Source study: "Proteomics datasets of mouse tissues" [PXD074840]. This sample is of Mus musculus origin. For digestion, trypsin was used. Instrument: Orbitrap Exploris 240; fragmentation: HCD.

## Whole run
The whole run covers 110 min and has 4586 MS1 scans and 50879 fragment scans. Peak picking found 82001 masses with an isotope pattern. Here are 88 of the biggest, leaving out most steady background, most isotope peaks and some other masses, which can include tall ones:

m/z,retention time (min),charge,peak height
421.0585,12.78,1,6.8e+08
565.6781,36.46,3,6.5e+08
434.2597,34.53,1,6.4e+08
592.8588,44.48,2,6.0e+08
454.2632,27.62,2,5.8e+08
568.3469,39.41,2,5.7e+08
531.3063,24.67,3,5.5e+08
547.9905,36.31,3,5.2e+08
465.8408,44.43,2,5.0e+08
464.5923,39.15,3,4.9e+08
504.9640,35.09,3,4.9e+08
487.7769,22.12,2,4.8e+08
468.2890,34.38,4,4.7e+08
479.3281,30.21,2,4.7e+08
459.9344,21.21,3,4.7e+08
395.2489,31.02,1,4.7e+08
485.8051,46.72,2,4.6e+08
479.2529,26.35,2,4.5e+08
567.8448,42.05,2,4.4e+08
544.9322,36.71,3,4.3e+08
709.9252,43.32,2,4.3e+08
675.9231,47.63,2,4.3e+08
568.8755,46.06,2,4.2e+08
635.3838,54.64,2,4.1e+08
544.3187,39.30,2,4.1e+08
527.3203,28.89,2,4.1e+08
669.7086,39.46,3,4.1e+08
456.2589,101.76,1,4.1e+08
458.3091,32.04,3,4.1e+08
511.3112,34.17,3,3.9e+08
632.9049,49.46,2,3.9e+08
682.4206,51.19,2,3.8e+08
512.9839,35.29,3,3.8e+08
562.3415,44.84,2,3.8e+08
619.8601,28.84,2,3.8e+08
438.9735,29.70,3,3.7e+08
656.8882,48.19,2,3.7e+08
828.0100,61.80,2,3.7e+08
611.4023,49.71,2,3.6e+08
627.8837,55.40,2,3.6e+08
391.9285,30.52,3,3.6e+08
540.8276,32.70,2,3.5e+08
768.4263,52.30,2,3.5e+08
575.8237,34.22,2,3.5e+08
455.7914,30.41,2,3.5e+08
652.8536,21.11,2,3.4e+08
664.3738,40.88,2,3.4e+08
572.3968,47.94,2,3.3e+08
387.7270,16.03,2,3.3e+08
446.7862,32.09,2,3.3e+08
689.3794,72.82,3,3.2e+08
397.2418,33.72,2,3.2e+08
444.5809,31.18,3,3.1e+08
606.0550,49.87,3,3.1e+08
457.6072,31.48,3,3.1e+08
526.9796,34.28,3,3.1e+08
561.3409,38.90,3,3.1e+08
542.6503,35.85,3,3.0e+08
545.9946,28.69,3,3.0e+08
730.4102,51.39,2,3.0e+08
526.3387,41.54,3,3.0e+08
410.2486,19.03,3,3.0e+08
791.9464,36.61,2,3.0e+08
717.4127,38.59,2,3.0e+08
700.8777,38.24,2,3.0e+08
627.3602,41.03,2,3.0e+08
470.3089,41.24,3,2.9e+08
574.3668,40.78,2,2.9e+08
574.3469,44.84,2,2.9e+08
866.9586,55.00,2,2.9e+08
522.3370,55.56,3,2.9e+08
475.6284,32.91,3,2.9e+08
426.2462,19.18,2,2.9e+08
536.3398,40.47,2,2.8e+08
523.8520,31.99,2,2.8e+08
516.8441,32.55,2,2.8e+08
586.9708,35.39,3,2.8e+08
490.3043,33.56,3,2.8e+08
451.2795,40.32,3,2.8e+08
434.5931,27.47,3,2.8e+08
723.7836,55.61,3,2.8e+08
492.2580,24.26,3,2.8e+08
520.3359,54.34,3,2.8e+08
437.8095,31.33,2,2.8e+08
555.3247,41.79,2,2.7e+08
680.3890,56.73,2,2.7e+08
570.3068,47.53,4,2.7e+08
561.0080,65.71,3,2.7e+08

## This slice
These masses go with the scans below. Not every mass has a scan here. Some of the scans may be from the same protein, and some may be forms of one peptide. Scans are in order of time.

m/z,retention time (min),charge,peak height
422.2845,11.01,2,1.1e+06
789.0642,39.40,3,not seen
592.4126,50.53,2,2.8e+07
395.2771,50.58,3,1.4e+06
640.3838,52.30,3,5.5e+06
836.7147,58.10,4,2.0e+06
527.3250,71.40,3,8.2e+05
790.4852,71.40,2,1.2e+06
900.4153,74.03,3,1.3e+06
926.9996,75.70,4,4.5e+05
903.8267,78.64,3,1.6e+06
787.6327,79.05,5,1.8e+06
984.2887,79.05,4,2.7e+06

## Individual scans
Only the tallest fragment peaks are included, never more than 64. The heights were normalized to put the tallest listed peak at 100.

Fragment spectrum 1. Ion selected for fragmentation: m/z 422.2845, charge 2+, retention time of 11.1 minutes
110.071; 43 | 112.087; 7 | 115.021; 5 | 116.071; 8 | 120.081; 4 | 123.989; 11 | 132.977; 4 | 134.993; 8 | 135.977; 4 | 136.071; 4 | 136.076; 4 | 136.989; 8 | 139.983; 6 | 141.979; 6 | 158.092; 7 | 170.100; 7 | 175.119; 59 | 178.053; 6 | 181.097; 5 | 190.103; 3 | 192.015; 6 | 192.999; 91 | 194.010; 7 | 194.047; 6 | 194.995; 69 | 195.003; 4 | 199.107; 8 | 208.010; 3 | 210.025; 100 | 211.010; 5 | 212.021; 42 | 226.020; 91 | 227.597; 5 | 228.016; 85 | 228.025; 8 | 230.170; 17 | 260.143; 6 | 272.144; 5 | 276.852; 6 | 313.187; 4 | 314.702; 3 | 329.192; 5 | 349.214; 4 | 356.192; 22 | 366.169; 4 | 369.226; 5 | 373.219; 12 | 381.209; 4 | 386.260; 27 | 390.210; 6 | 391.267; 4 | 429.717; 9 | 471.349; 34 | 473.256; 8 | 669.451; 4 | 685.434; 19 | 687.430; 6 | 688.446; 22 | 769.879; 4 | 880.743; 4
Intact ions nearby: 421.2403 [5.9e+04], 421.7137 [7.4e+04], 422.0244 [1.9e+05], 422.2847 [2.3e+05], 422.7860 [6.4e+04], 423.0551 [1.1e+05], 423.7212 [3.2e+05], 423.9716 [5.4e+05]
Marked peaks: no assignments
Rank 1: no confident match

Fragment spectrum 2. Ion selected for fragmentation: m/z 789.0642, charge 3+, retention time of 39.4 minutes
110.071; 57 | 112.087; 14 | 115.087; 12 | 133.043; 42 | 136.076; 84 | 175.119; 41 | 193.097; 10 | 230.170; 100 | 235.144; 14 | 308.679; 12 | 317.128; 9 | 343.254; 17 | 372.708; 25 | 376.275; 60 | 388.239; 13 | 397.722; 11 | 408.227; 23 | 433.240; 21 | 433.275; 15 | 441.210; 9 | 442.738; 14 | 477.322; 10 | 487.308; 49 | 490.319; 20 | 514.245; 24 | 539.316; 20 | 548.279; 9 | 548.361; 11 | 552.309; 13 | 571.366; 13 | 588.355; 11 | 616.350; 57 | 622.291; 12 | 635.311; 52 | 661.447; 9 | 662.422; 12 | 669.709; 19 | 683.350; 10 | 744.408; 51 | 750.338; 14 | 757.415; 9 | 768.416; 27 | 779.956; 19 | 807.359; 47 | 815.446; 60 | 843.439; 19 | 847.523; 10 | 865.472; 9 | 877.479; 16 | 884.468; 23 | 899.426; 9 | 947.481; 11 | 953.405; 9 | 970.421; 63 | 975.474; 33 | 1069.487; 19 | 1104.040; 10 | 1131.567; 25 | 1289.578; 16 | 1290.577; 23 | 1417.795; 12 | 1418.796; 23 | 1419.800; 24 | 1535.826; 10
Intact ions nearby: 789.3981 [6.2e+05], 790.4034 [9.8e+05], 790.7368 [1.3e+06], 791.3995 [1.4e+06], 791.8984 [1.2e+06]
Marked peaks: y1 +K(+229.16) = 376.275, y2 +N = 490.319, y5 +NC(+57.02)L = 877.479, b3 +(+229.16)-GQH = 552.309, b4 +M = 683.350, b6 +SE = 899.426, b7(2+) +Q = 514.245, b6-H2O(2+) = 441.210, b9-H2O(2+) = 622.291, imm H = 110.071, imm C(cam) = 133.043, cleaved tag = 230.170
Rank 1: (+229.16)-GQHMSEQFSQVNC(+57.02)LNK(+229.16)
Probability: 0.90
Close rivals: none
Protein: Glutathione S-transferase theta-2 (Gstt2, Q61133)

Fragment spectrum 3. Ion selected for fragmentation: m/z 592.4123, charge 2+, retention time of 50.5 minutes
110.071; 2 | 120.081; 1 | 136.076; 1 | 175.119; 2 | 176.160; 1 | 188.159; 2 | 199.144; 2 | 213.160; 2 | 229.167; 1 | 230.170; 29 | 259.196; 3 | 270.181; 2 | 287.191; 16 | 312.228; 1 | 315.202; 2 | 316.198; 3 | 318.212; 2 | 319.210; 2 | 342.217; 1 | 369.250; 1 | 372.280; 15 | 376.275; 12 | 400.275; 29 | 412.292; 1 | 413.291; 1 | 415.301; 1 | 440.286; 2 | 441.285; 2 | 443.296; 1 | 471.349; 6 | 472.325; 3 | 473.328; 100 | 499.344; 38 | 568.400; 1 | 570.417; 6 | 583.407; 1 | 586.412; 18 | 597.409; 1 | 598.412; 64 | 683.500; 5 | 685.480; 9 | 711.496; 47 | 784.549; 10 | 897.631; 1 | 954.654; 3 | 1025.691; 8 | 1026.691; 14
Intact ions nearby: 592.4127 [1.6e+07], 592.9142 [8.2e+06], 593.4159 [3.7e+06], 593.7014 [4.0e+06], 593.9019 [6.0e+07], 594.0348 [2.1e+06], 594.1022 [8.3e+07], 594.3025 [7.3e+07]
Marked peaks: y1 +K(+229.16) = 376.275, y2 +P = 473.328, y3 +I = 586.412, y4 +V = 685.480, y5 +V = 784.549, y6 +I = 897.631, b1 +(+229.16)-G = 287.191, b2 +I = 400.275, b3 +V = 499.344, b4 +V = 598.412, b5 +I = 711.496, y3-H2O = 568.400, a1 = 259.196, a2 = 372.280, a3 = 471.349, a4 = 570.417, a5 = 683.500, parent-H2O(2+) = 583.407, int(VV) = 199.144, int(IV) = 213.160, int(IVV) = 312.228, cleaved tag = 230.170
Rank 1: (+229.16)-GIVVIPK(+229.16)
Probability: 0.99
Close rivals: none
Protein: Aldo-keto reductase family 1 member D1 (Akr1d1, Q8VCX1)

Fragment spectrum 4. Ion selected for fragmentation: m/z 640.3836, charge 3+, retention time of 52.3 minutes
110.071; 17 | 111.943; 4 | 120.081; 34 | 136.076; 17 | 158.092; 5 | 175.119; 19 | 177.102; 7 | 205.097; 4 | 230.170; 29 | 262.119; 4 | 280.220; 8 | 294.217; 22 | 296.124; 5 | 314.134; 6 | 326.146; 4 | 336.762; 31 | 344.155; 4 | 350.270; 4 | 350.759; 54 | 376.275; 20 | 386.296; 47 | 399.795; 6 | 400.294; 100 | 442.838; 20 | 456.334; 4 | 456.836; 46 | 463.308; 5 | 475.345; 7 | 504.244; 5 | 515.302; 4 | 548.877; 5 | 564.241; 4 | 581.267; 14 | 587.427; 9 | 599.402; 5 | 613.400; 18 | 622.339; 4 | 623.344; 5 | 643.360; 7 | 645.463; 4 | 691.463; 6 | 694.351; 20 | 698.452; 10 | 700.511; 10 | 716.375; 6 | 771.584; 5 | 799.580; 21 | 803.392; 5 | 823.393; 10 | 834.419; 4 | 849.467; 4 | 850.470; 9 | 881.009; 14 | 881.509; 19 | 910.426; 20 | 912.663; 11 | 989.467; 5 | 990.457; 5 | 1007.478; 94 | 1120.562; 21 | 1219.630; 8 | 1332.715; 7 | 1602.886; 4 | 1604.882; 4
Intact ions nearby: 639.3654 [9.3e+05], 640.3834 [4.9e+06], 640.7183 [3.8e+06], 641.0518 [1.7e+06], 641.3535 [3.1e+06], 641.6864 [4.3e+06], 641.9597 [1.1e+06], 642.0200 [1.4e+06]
Marked peaks: y1 +R = 175.119, y5 = 581.267, y6 +L = 694.351, y7 +E = 823.393, y8 +S = 910.426, y9 +P = 1007.478, y9(2+) = 504.244, y10 +I = 1120.562, y11 +V = 1219.630, y12 +L = 1332.715, b1 +(+229.16)-K(+229.16) = 587.427, b1(2+) = 294.217, b2 +L = 700.511, b2(2+) = 350.759, b3 +V = 799.580, b3(2+) = 400.294, b4 +I = 912.663, b4(2+) = 456.836, b6(2+) +PS = 548.877, b7(2+) +E = 613.400, b9(2+) +LG = 698.452, y1-NH3 = 158.092, y3-NH3 = 344.155, y5-NH3 = 564.241, y9-H2O = 989.467, y9-NH3 = 990.457, a3 = 771.584, int(PSE-H2O) = 296.124, int(PSE) = 314.134, imm Y = 136.076, cleaved tag = 230.170
Rank 1: (+229.16)-K(+229.16)LVIPSELGYGER
Probability: 0.99
Close rivals: none
Protein: Peptidyl-prolyl cis-trans isomerase FKBP2 (Fkbp2, P45878)

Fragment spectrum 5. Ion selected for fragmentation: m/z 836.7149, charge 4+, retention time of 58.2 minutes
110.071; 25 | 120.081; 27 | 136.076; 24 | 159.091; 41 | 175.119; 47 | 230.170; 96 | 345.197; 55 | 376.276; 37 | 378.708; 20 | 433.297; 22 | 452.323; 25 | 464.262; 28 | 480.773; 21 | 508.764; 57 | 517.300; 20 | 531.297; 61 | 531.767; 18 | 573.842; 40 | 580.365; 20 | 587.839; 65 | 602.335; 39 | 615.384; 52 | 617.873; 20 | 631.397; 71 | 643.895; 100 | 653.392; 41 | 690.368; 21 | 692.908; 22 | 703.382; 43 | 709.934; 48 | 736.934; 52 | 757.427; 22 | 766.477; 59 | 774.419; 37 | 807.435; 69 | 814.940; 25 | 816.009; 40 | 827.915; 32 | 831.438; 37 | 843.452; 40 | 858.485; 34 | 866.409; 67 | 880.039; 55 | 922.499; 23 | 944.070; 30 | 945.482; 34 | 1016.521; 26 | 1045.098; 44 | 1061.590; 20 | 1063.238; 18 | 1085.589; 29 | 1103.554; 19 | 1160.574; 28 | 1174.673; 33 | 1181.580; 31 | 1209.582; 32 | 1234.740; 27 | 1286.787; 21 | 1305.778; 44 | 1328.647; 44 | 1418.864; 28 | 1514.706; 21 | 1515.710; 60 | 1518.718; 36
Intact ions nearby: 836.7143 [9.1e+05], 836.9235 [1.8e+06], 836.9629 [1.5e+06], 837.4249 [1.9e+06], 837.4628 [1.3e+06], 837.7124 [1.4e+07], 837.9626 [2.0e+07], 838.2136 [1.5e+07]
Marked peaks: y1 +K(+229.16) = 376.276, y4 +PSA = 631.397, y8(2+) = 615.384, y9 +G = 1286.787, y9(2+) = 643.895, y10(2+) +W = 736.934, y12(2+) +GW = 858.485, y16(2+) = 1085.589, b1 +(+229.16)-D = 345.197, b4(2+) +K(+229.16)EE = 480.773, b5 +T = 1061.590, b5(2+) = 531.297, b6 +L = 1174.673, b6(2+) = 587.839, b8(2+) +PL = 692.908, b9(2+) +E = 757.427, b10(2+) +D = 814.940, b11(2+) +G = 843.452, imm W = 159.091, cleaved tag = 230.170
Rank 1: (+229.16)-DK(+229.16)EETLPLEDGWWGPGSK(+229.16)PSAK(+229.16)
Probability: 0.99
Close rivals: none
Protein: Epoxide hydrolase 1 (Ephx1, Q9D379)
Probably co-isolated: (+229.16)-DFSATDLTEFAAR, charge 2, m/z 836.92; its peaks: y1 = 175.119, y4 = 464.262, y7 = 807.435, b6 = 866.409, y11 = 1181.580, b9 = 1209.582, y12 = 1328.647

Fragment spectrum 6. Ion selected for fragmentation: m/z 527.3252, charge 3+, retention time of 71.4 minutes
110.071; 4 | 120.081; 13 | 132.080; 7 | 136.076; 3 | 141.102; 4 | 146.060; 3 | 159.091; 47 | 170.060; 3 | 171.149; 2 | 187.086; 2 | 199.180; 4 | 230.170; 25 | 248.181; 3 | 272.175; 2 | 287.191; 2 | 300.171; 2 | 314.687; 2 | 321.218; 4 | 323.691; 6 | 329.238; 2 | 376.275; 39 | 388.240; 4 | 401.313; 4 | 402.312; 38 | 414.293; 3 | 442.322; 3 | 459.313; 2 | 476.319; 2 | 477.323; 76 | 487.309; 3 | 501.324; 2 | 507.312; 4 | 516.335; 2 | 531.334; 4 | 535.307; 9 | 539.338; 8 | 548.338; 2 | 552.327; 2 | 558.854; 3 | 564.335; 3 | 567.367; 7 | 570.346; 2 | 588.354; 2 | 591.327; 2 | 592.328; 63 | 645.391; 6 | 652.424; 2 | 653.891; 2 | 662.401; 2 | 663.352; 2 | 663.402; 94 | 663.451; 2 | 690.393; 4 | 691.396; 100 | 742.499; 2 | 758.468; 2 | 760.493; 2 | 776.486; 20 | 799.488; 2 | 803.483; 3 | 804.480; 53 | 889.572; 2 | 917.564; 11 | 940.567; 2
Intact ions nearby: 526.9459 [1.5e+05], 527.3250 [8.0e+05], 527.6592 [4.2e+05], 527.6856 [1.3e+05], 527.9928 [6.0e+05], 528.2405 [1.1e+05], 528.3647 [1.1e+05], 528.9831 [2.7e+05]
Marked peaks: y1 +K(+229.16) = 376.275, y2 +T = 477.323, y3 +W = 663.402, y4 +L = 776.486, y5 +L = 889.572, b1 +(+229.16)-G = 287.191, b2 +T = 388.240, b3 +F = 535.307, b4 +G = 592.328, b5 +V = 691.396, b6 +L = 804.480, b7 +L = 917.564, y2-H2O = 459.313, y3-H2O = 645.391, y3-NH3(2+) = 323.691, y4-H2O = 758.468, y8-NH3(2+) = 588.354, a3 = 507.312, a4 = 564.335, int(LW-CO) = 272.175, int(LW) = 300.171, imm F = 120.081, imm W = 159.091, cleaved tag = 230.170
Rank 1: (+229.16)-GTFGVLLWTK(+229.16)
Probability: 0.99
Close rivals: none
Protein: Glutathione S-transferase theta-2 (Gstt2, Q61133)

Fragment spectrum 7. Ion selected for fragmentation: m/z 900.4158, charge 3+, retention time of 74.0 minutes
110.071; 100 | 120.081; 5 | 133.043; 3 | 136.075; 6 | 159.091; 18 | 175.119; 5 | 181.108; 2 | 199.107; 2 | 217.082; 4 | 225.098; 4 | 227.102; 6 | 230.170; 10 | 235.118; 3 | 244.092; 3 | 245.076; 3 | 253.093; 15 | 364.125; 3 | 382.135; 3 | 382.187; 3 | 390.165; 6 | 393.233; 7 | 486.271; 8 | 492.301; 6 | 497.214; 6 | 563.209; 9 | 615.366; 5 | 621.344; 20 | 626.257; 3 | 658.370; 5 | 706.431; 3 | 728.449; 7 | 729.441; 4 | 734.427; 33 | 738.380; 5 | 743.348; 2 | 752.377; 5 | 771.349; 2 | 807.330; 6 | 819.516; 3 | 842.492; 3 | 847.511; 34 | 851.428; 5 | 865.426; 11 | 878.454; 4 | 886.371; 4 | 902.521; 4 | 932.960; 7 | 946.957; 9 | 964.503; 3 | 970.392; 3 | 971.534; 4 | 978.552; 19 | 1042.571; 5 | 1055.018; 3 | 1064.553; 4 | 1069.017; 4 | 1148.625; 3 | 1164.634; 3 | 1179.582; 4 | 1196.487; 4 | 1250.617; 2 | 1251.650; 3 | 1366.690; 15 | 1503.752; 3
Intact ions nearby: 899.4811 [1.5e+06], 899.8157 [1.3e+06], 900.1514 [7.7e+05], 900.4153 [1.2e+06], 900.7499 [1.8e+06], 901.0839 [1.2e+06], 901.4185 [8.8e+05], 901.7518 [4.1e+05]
Marked peaks: y4 = 563.209, y6 +PF = 807.330, y7 +Y = 970.392, y9 +PE = 1196.487, b1 +(+229.16)-Y = 393.233, b2 +V = 492.301, b3 +E = 621.344, b4 +L = 734.427, b5 +L = 847.511, b6 +M = 978.552, b7 +W = 1164.634, b9 +SD = 1366.690, b10 +H = 1503.752, b10(2+) = 752.377, b12(2+) +PE = 865.426, b13(2+) +Y = 946.957, b15(2+) +PF = 1069.017, a4 = 706.431, a5 = 819.516, int(PE-CO) = 199.107, int(DE-CO) = 217.082, int(DH-CO) = 225.098, int(PE) = 227.102, int(HP) = 235.118, int(DE) = 245.076, int(DH) = 253.093, int(HDE-H2O) = 364.125, int(HDE) = 382.135, int(PFH) = 382.187, int(PEY) = 390.165, int(PFHD) = 497.214, int(PFHDE) = 626.257, int(PEYPFH) = 771.349, imm H = 110.071, imm F = 120.081, imm Y = 136.075, imm W = 159.091, cleaved tag = 230.170
Rank 1: (+229.16)-YVELLMWSDHPEYPFHDEY
Probability: 0.99
Close rivals: none
Protein: Aldo-keto reductase family 1 member D1 (Akr1d1, Q8VCX1)

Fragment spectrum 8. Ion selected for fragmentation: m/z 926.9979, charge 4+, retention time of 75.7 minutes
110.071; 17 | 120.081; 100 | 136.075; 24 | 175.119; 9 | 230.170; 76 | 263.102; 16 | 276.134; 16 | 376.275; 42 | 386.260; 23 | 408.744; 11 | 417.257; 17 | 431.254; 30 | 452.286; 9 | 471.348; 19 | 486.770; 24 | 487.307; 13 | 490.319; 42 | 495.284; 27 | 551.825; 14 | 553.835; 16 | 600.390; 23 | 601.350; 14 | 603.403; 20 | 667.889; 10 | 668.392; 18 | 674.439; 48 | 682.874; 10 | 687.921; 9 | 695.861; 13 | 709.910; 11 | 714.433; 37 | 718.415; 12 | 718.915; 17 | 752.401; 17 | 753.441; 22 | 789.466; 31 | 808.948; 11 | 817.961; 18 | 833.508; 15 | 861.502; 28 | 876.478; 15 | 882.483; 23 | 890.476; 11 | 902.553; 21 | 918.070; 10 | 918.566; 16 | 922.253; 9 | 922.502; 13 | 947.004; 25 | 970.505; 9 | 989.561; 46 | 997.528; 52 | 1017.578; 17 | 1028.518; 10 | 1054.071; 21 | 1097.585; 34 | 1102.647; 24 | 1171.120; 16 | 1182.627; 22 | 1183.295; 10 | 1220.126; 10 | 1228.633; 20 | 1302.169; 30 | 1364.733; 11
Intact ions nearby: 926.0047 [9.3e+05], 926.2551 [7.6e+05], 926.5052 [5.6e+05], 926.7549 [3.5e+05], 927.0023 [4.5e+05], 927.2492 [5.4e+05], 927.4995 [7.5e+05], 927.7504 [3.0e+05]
Marked peaks: y1 +K(+229.16) = 376.275, y2 +N = 490.319, y3 +L = 603.403, y4 +A = 674.439, y5 +D = 789.466, y6 +I = 902.553, y7 +D = 1017.578, y8(2+) +K(+229.16) = 687.921, y9(2+) +M = 753.441, y10(2+) +E = 817.961, y11(2+) +E = 882.483, y12(2+) +E = 947.004, y13(2+) +T = 997.528, y14(2+) +L = 1054.071, y15(2+) +S = 1097.585, y16(2+) +F = 1171.120, y17(2+) +D = 1228.633, y18(2+) +F = 1302.169, b2 +IK(+229.16) = 471.348, b3 +E = 600.390, b4 +N = 714.433, b5 +F = 861.502, b5(2+) = 431.254, b6 +Q = 989.561, b6(2+) = 495.284, b7 +I = 1102.647, b7(2+) = 551.825, b9 +FD = 1364.733, b9(2+) = 682.874, y17-NH3(2+) = 1220.126, b6-NH3(2+) = 486.770, a5 = 833.508, parent-H2O(4+) = 922.502, int(FD) = 263.102, int(FQ) = 276.134, int(K(+229.16)E) = 487.307, int(K(+229.16)EN) = 601.350, imm F = 120.081, cleaved tag = 230.170
Rank 1: IK(+229.16)ENFQIFDFSLTEEEMK(+229.16)DIDALNK(+229.16)
Probability: 0.99
Close rivals: none
Protein: Aldo-keto reductase family 1 member D1 (Akr1d1, Q8VCX1)

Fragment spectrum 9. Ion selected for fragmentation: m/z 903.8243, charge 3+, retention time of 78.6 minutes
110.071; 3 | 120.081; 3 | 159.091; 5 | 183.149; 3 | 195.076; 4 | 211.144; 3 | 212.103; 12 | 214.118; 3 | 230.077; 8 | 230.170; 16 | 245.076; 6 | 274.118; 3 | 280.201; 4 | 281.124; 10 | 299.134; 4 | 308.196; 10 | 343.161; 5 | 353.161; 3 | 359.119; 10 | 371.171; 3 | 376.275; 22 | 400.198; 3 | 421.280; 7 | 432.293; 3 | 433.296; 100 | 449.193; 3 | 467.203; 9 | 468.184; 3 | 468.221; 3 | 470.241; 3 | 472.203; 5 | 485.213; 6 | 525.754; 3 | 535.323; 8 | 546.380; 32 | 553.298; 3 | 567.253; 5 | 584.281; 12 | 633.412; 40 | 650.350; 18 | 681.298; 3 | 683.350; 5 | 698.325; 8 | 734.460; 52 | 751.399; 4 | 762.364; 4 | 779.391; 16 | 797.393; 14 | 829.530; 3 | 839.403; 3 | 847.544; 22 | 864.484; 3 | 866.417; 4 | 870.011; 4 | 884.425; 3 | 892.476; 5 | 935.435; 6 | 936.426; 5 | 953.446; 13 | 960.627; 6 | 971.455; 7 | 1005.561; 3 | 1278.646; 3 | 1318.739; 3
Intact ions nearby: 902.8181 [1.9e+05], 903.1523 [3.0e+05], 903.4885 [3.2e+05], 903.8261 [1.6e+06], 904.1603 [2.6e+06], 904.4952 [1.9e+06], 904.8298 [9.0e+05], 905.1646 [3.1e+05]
Marked peaks: y1 +K(+229.16) = 376.275, y2 +G = 433.296, y3 +L = 546.380, y4 +S = 633.412, y5 +T = 734.460, y6 +L = 847.544, y7 +L = 960.627, y10 +NDE = 1318.739, y14(2+) = 870.011, b2 +NP = 212.103, b3 +S = 299.134, b4 +W = 485.213, b5 +V = 584.281, b6 +N = 698.325, b7 +V = 797.393, b8 +S = 884.425, b9 +S = 971.455, b12 +PPL = 1278.646, y6-H2O = 829.530, b2-NH3 = 195.076, b3-H2O = 281.124, b4-H2O = 467.203, b4-NH3 = 468.184, b5-NH3 = 567.253, b6-NH3 = 681.298, b8-H2O = 866.417, b9-H2O = 953.446, int(PL-CO) = 183.149, int(PL) = 211.144, int(VN) = 214.118, int(ND) = 230.077, int(DE) = 245.076, int(SW) = 274.118, int(PPL) = 308.196, int(LND) = 343.161, int(PSW-H2O) = 353.161, int(NDE) = 359.119, int(PSW) = 371.171, int(WVN) = 400.198, int(PPLL) = 421.280, int(PSWV) = 470.241, int(LNDE) = 472.203, int(PPLLN) = 535.323, int(PLLND) = 553.298, int(PPLLND) = 650.350, int(PSWVNV) = 683.350, imm W = 159.091, cleaved tag = 230.170
Rank 1: NPSWVNVSSPPLLNDELLTSLGK(+229.16)
Probability: 0.99
Close rivals: none
Protein: Aldo-keto reductase family 1 member D1 (Akr1d1, Q8VCX1)

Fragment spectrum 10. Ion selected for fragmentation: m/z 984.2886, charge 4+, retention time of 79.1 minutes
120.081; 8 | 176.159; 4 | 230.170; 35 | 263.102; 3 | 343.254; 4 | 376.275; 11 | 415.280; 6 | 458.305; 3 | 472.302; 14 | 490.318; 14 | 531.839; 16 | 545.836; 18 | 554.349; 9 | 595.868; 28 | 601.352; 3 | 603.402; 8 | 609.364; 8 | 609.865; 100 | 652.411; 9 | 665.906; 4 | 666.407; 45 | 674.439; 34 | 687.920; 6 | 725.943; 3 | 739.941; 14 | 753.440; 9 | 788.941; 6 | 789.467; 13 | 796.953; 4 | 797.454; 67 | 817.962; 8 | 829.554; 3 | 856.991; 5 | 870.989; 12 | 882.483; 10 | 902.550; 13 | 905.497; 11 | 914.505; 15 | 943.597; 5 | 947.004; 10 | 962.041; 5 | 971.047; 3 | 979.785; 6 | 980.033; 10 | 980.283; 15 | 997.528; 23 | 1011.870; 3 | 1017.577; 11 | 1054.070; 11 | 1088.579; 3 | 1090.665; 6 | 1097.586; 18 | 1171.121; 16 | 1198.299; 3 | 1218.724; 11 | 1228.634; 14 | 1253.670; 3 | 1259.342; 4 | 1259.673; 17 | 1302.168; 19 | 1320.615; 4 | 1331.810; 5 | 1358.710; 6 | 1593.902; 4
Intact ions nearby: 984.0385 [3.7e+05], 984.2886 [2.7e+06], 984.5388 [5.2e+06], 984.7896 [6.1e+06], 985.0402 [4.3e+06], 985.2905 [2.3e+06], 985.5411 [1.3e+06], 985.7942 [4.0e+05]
Compared with scan 8, this peptide measures about 229.16 Da heavier. The peaks in common include that scan's y11(2+), y12(2+), y13(2+), y14(2+), y15(2+), y16(2+), y17(2+) and y18(2+). Moved by the same mass, divided by the ion's charge: scan 8's b3 to 829.554, b4 to 943.597, b5 to 1090.665, b5(2+) to 545.836, b6 to 1218.724.
Marked peaks: y1 +K(+229.16) = 376.275, y2 +N = 490.318, y3 +L = 603.402, y4 +A = 674.439, y5 +D = 789.467, y6 +I = 902.550, y7 +D = 1017.577, y8(2+) +K(+229.16) = 687.920, y9(2+) +M = 753.440, y10(2+) +E = 817.962, y11(2+) +E = 882.483, y12(2+) +E = 947.004, y13(2+) +T = 997.528, y14(2+) +L = 1054.070, y15(2+) +S = 1097.586, y16(2+) +F = 1171.121, y17(2+) +D = 1228.634, y18(2+) +F = 1302.168, y19(2+) +I = 1358.710, b1 +(+229.16)-I = 343.254, b3 +K(+229.16)E = 829.554, b3(2+) = 415.280, b4 +N = 943.597, b4(2+) = 472.302, b5 +F = 1090.665, b5(2+) = 545.836, b6 +Q = 1218.724, b6(2+) = 609.865, b7 +I = 1331.810, b7(2+) = 666.407, b8(2+) +F = 739.941, b9 +D = 1593.902, b9(2+) = 797.454, b10(2+) +F = 870.989, b11(2+) +S = 914.505, b12(2+) +L = 971.047, y15-H2O(2+) = 1088.579, b6-NH3(2+) = 601.352, b9-NH3(2+) = 788.941, b11-H2O(2+) = 905.497, b12-H2O(2+) = 962.041, parent-H2O(4+) = 979.785, parent-NH3(4+) = 980.033, int(FD) = 263.102, imm F = 120.081, cleaved tag = 230.170, parent-NH3(4+) iso1 = 980.283
Rank 1: (+229.16)-IK(+229.16)ENFQIFDFSLTEEEMK(+229.16)DIDALNK(+229.16)
Probability: 0.99
Close rivals: none
Protein: Aldo-keto reductase family 1 member D1 (Akr1d1, Q8VCX1)

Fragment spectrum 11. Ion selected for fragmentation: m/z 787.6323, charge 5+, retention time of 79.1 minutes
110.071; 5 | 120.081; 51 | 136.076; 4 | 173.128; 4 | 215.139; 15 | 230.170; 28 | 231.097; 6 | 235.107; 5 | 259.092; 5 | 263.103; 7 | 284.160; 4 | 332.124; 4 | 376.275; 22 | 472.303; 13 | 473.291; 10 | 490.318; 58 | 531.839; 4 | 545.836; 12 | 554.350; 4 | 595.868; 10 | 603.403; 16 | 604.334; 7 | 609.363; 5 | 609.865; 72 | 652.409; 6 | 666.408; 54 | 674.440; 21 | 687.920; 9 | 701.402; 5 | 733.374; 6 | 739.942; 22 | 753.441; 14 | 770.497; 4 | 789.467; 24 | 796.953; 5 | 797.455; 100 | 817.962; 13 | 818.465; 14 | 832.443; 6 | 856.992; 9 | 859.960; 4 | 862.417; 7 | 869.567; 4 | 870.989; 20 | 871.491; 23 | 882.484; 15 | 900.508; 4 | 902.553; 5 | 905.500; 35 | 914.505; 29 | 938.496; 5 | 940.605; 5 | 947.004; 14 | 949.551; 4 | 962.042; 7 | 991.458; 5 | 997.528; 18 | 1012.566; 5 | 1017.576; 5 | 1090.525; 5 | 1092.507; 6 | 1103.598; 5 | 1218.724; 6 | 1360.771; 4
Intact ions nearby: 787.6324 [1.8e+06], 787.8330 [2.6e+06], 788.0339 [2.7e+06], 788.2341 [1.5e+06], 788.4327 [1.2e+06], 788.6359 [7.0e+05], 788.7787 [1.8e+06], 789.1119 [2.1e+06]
The same neutral mass as scan 10, at another charge and at about the same time. Shared peaks include that scan's y6, y7, y8(2+), y9(2+), y10(2+), y11(2+), y12(2+) and y13(2+).
Marked peaks: y1 +K(+229.16) = 376.275, y2 +N = 490.318, y3 +L = 603.403, y4 +A = 674.440, y5 +D = 789.467, y6 +I = 902.553, y7 +D = 1017.576, y8(2+) +K(+229.16) = 687.920, y9(2+) +M = 753.441, y10(2+) +E = 817.962, y11(2+) +E = 882.484, y12(2+) +E = 947.004, y13(2+) +T = 997.528, b4(2+) = 472.303, b5(2+) +F = 545.836, b6 +Q = 1218.724, b6(2+) = 609.865, b7(2+) +I = 666.408, b8(2+) +F = 739.942, b9(2+) +D = 797.455, b10(2+) +F = 870.989, b11(2+) +S = 914.505, y2-NH3 = 473.291, y12-NH3(2+) = 938.496, b11-H2O(2+) = 905.500, b12-H2O(2+) = 962.042, b13-H2O(2+) = 1012.566, int(TE) = 231.097, int(FS) = 235.107, int(EE) = 259.092, int(FD) = 263.103, int(MK(+229.16)D) = 604.334, int(K(+229.16)DID) = 701.402, int(EMK(+229.16)D) = 733.374, imm F = 120.081, cleaved tag = 230.170, y10(2+) iso1 = 818.465, b10(2+) iso1 = 871.491
Rank 1: (+229.16)-IK(+229.16)ENFQIFDFSLTEEEMK(+229.16)DIDALNK(+229.16)
Probability: 0.99
Close rivals: none
Protein: Aldo-keto reductase family 1 member D1 (Akr1d1, Q8VCX1)
Probably co-isolated: (+229.16)-LGGSLIVAFEGSPV, charge 2, m/z 787.95; its peaks: y2 = 215.139, b6 = 770.497, b7 = 869.567, b8 = 940.605, b12 = 1360.771

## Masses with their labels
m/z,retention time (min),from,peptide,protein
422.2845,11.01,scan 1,unknown,-
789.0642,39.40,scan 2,(+229.16)-GQHMSEQFSQVNC(+57.02)LNK(+229.16),Gstt2
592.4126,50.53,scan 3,(+229.16)-GIVVIPK(+229.16),Akr1d1
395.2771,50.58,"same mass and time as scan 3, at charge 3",(+229.16)-GIVVIPK(+229.16),Akr1d1
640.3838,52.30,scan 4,(+229.16)-K(+229.16)LVIPSELGYGER,Fkbp2
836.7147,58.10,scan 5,(+229.16)-DK(+229.16)EETLPLEDGWWGPGSK(+229.16)PSAK(+229.16),Ephx1
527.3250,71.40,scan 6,(+229.16)-GTFGVLLWTK(+229.16),Gstt2
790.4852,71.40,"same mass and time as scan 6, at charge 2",(+229.16)-GTFGVLLWTK(+229.16),Gstt2
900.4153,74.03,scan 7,(+229.16)-YVELLMWSDHPEYPFHDEY,Akr1d1
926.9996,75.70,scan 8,IK(+229.16)ENFQIFDFSLTEEEMK(+229.16)DIDALNK(+229.16),Akr1d1
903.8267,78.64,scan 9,NPSWVNVSSPPLLNDELLTSLGK(+229.16),Akr1d1
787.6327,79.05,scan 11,(+229.16)-IK(+229.16)ENFQIFDFSLTEEEMK(+229.16)DIDALNK(+229.16),Akr1d1
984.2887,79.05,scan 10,(+229.16)-IK(+229.16)ENFQIFDFSLTEEEMK(+229.16)DIDALNK(+229.16),Akr1d1

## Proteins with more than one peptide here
- Scans 2 and 6: 2 peptides of Glutathione S-transferase theta-2 (Gstt2, Q61133). These scans cover residues 38-53 and 108-117 of its 244 residues.
- Scans 3, 7, 8, 9, 10 and 11: 4 peptides of Aldo-keto reductase family 1 member D1 (Akr1d1, Q8VCX1). These scans cover residues 226-248, 266-272, 279-303 and 307-325 of its 325 residues.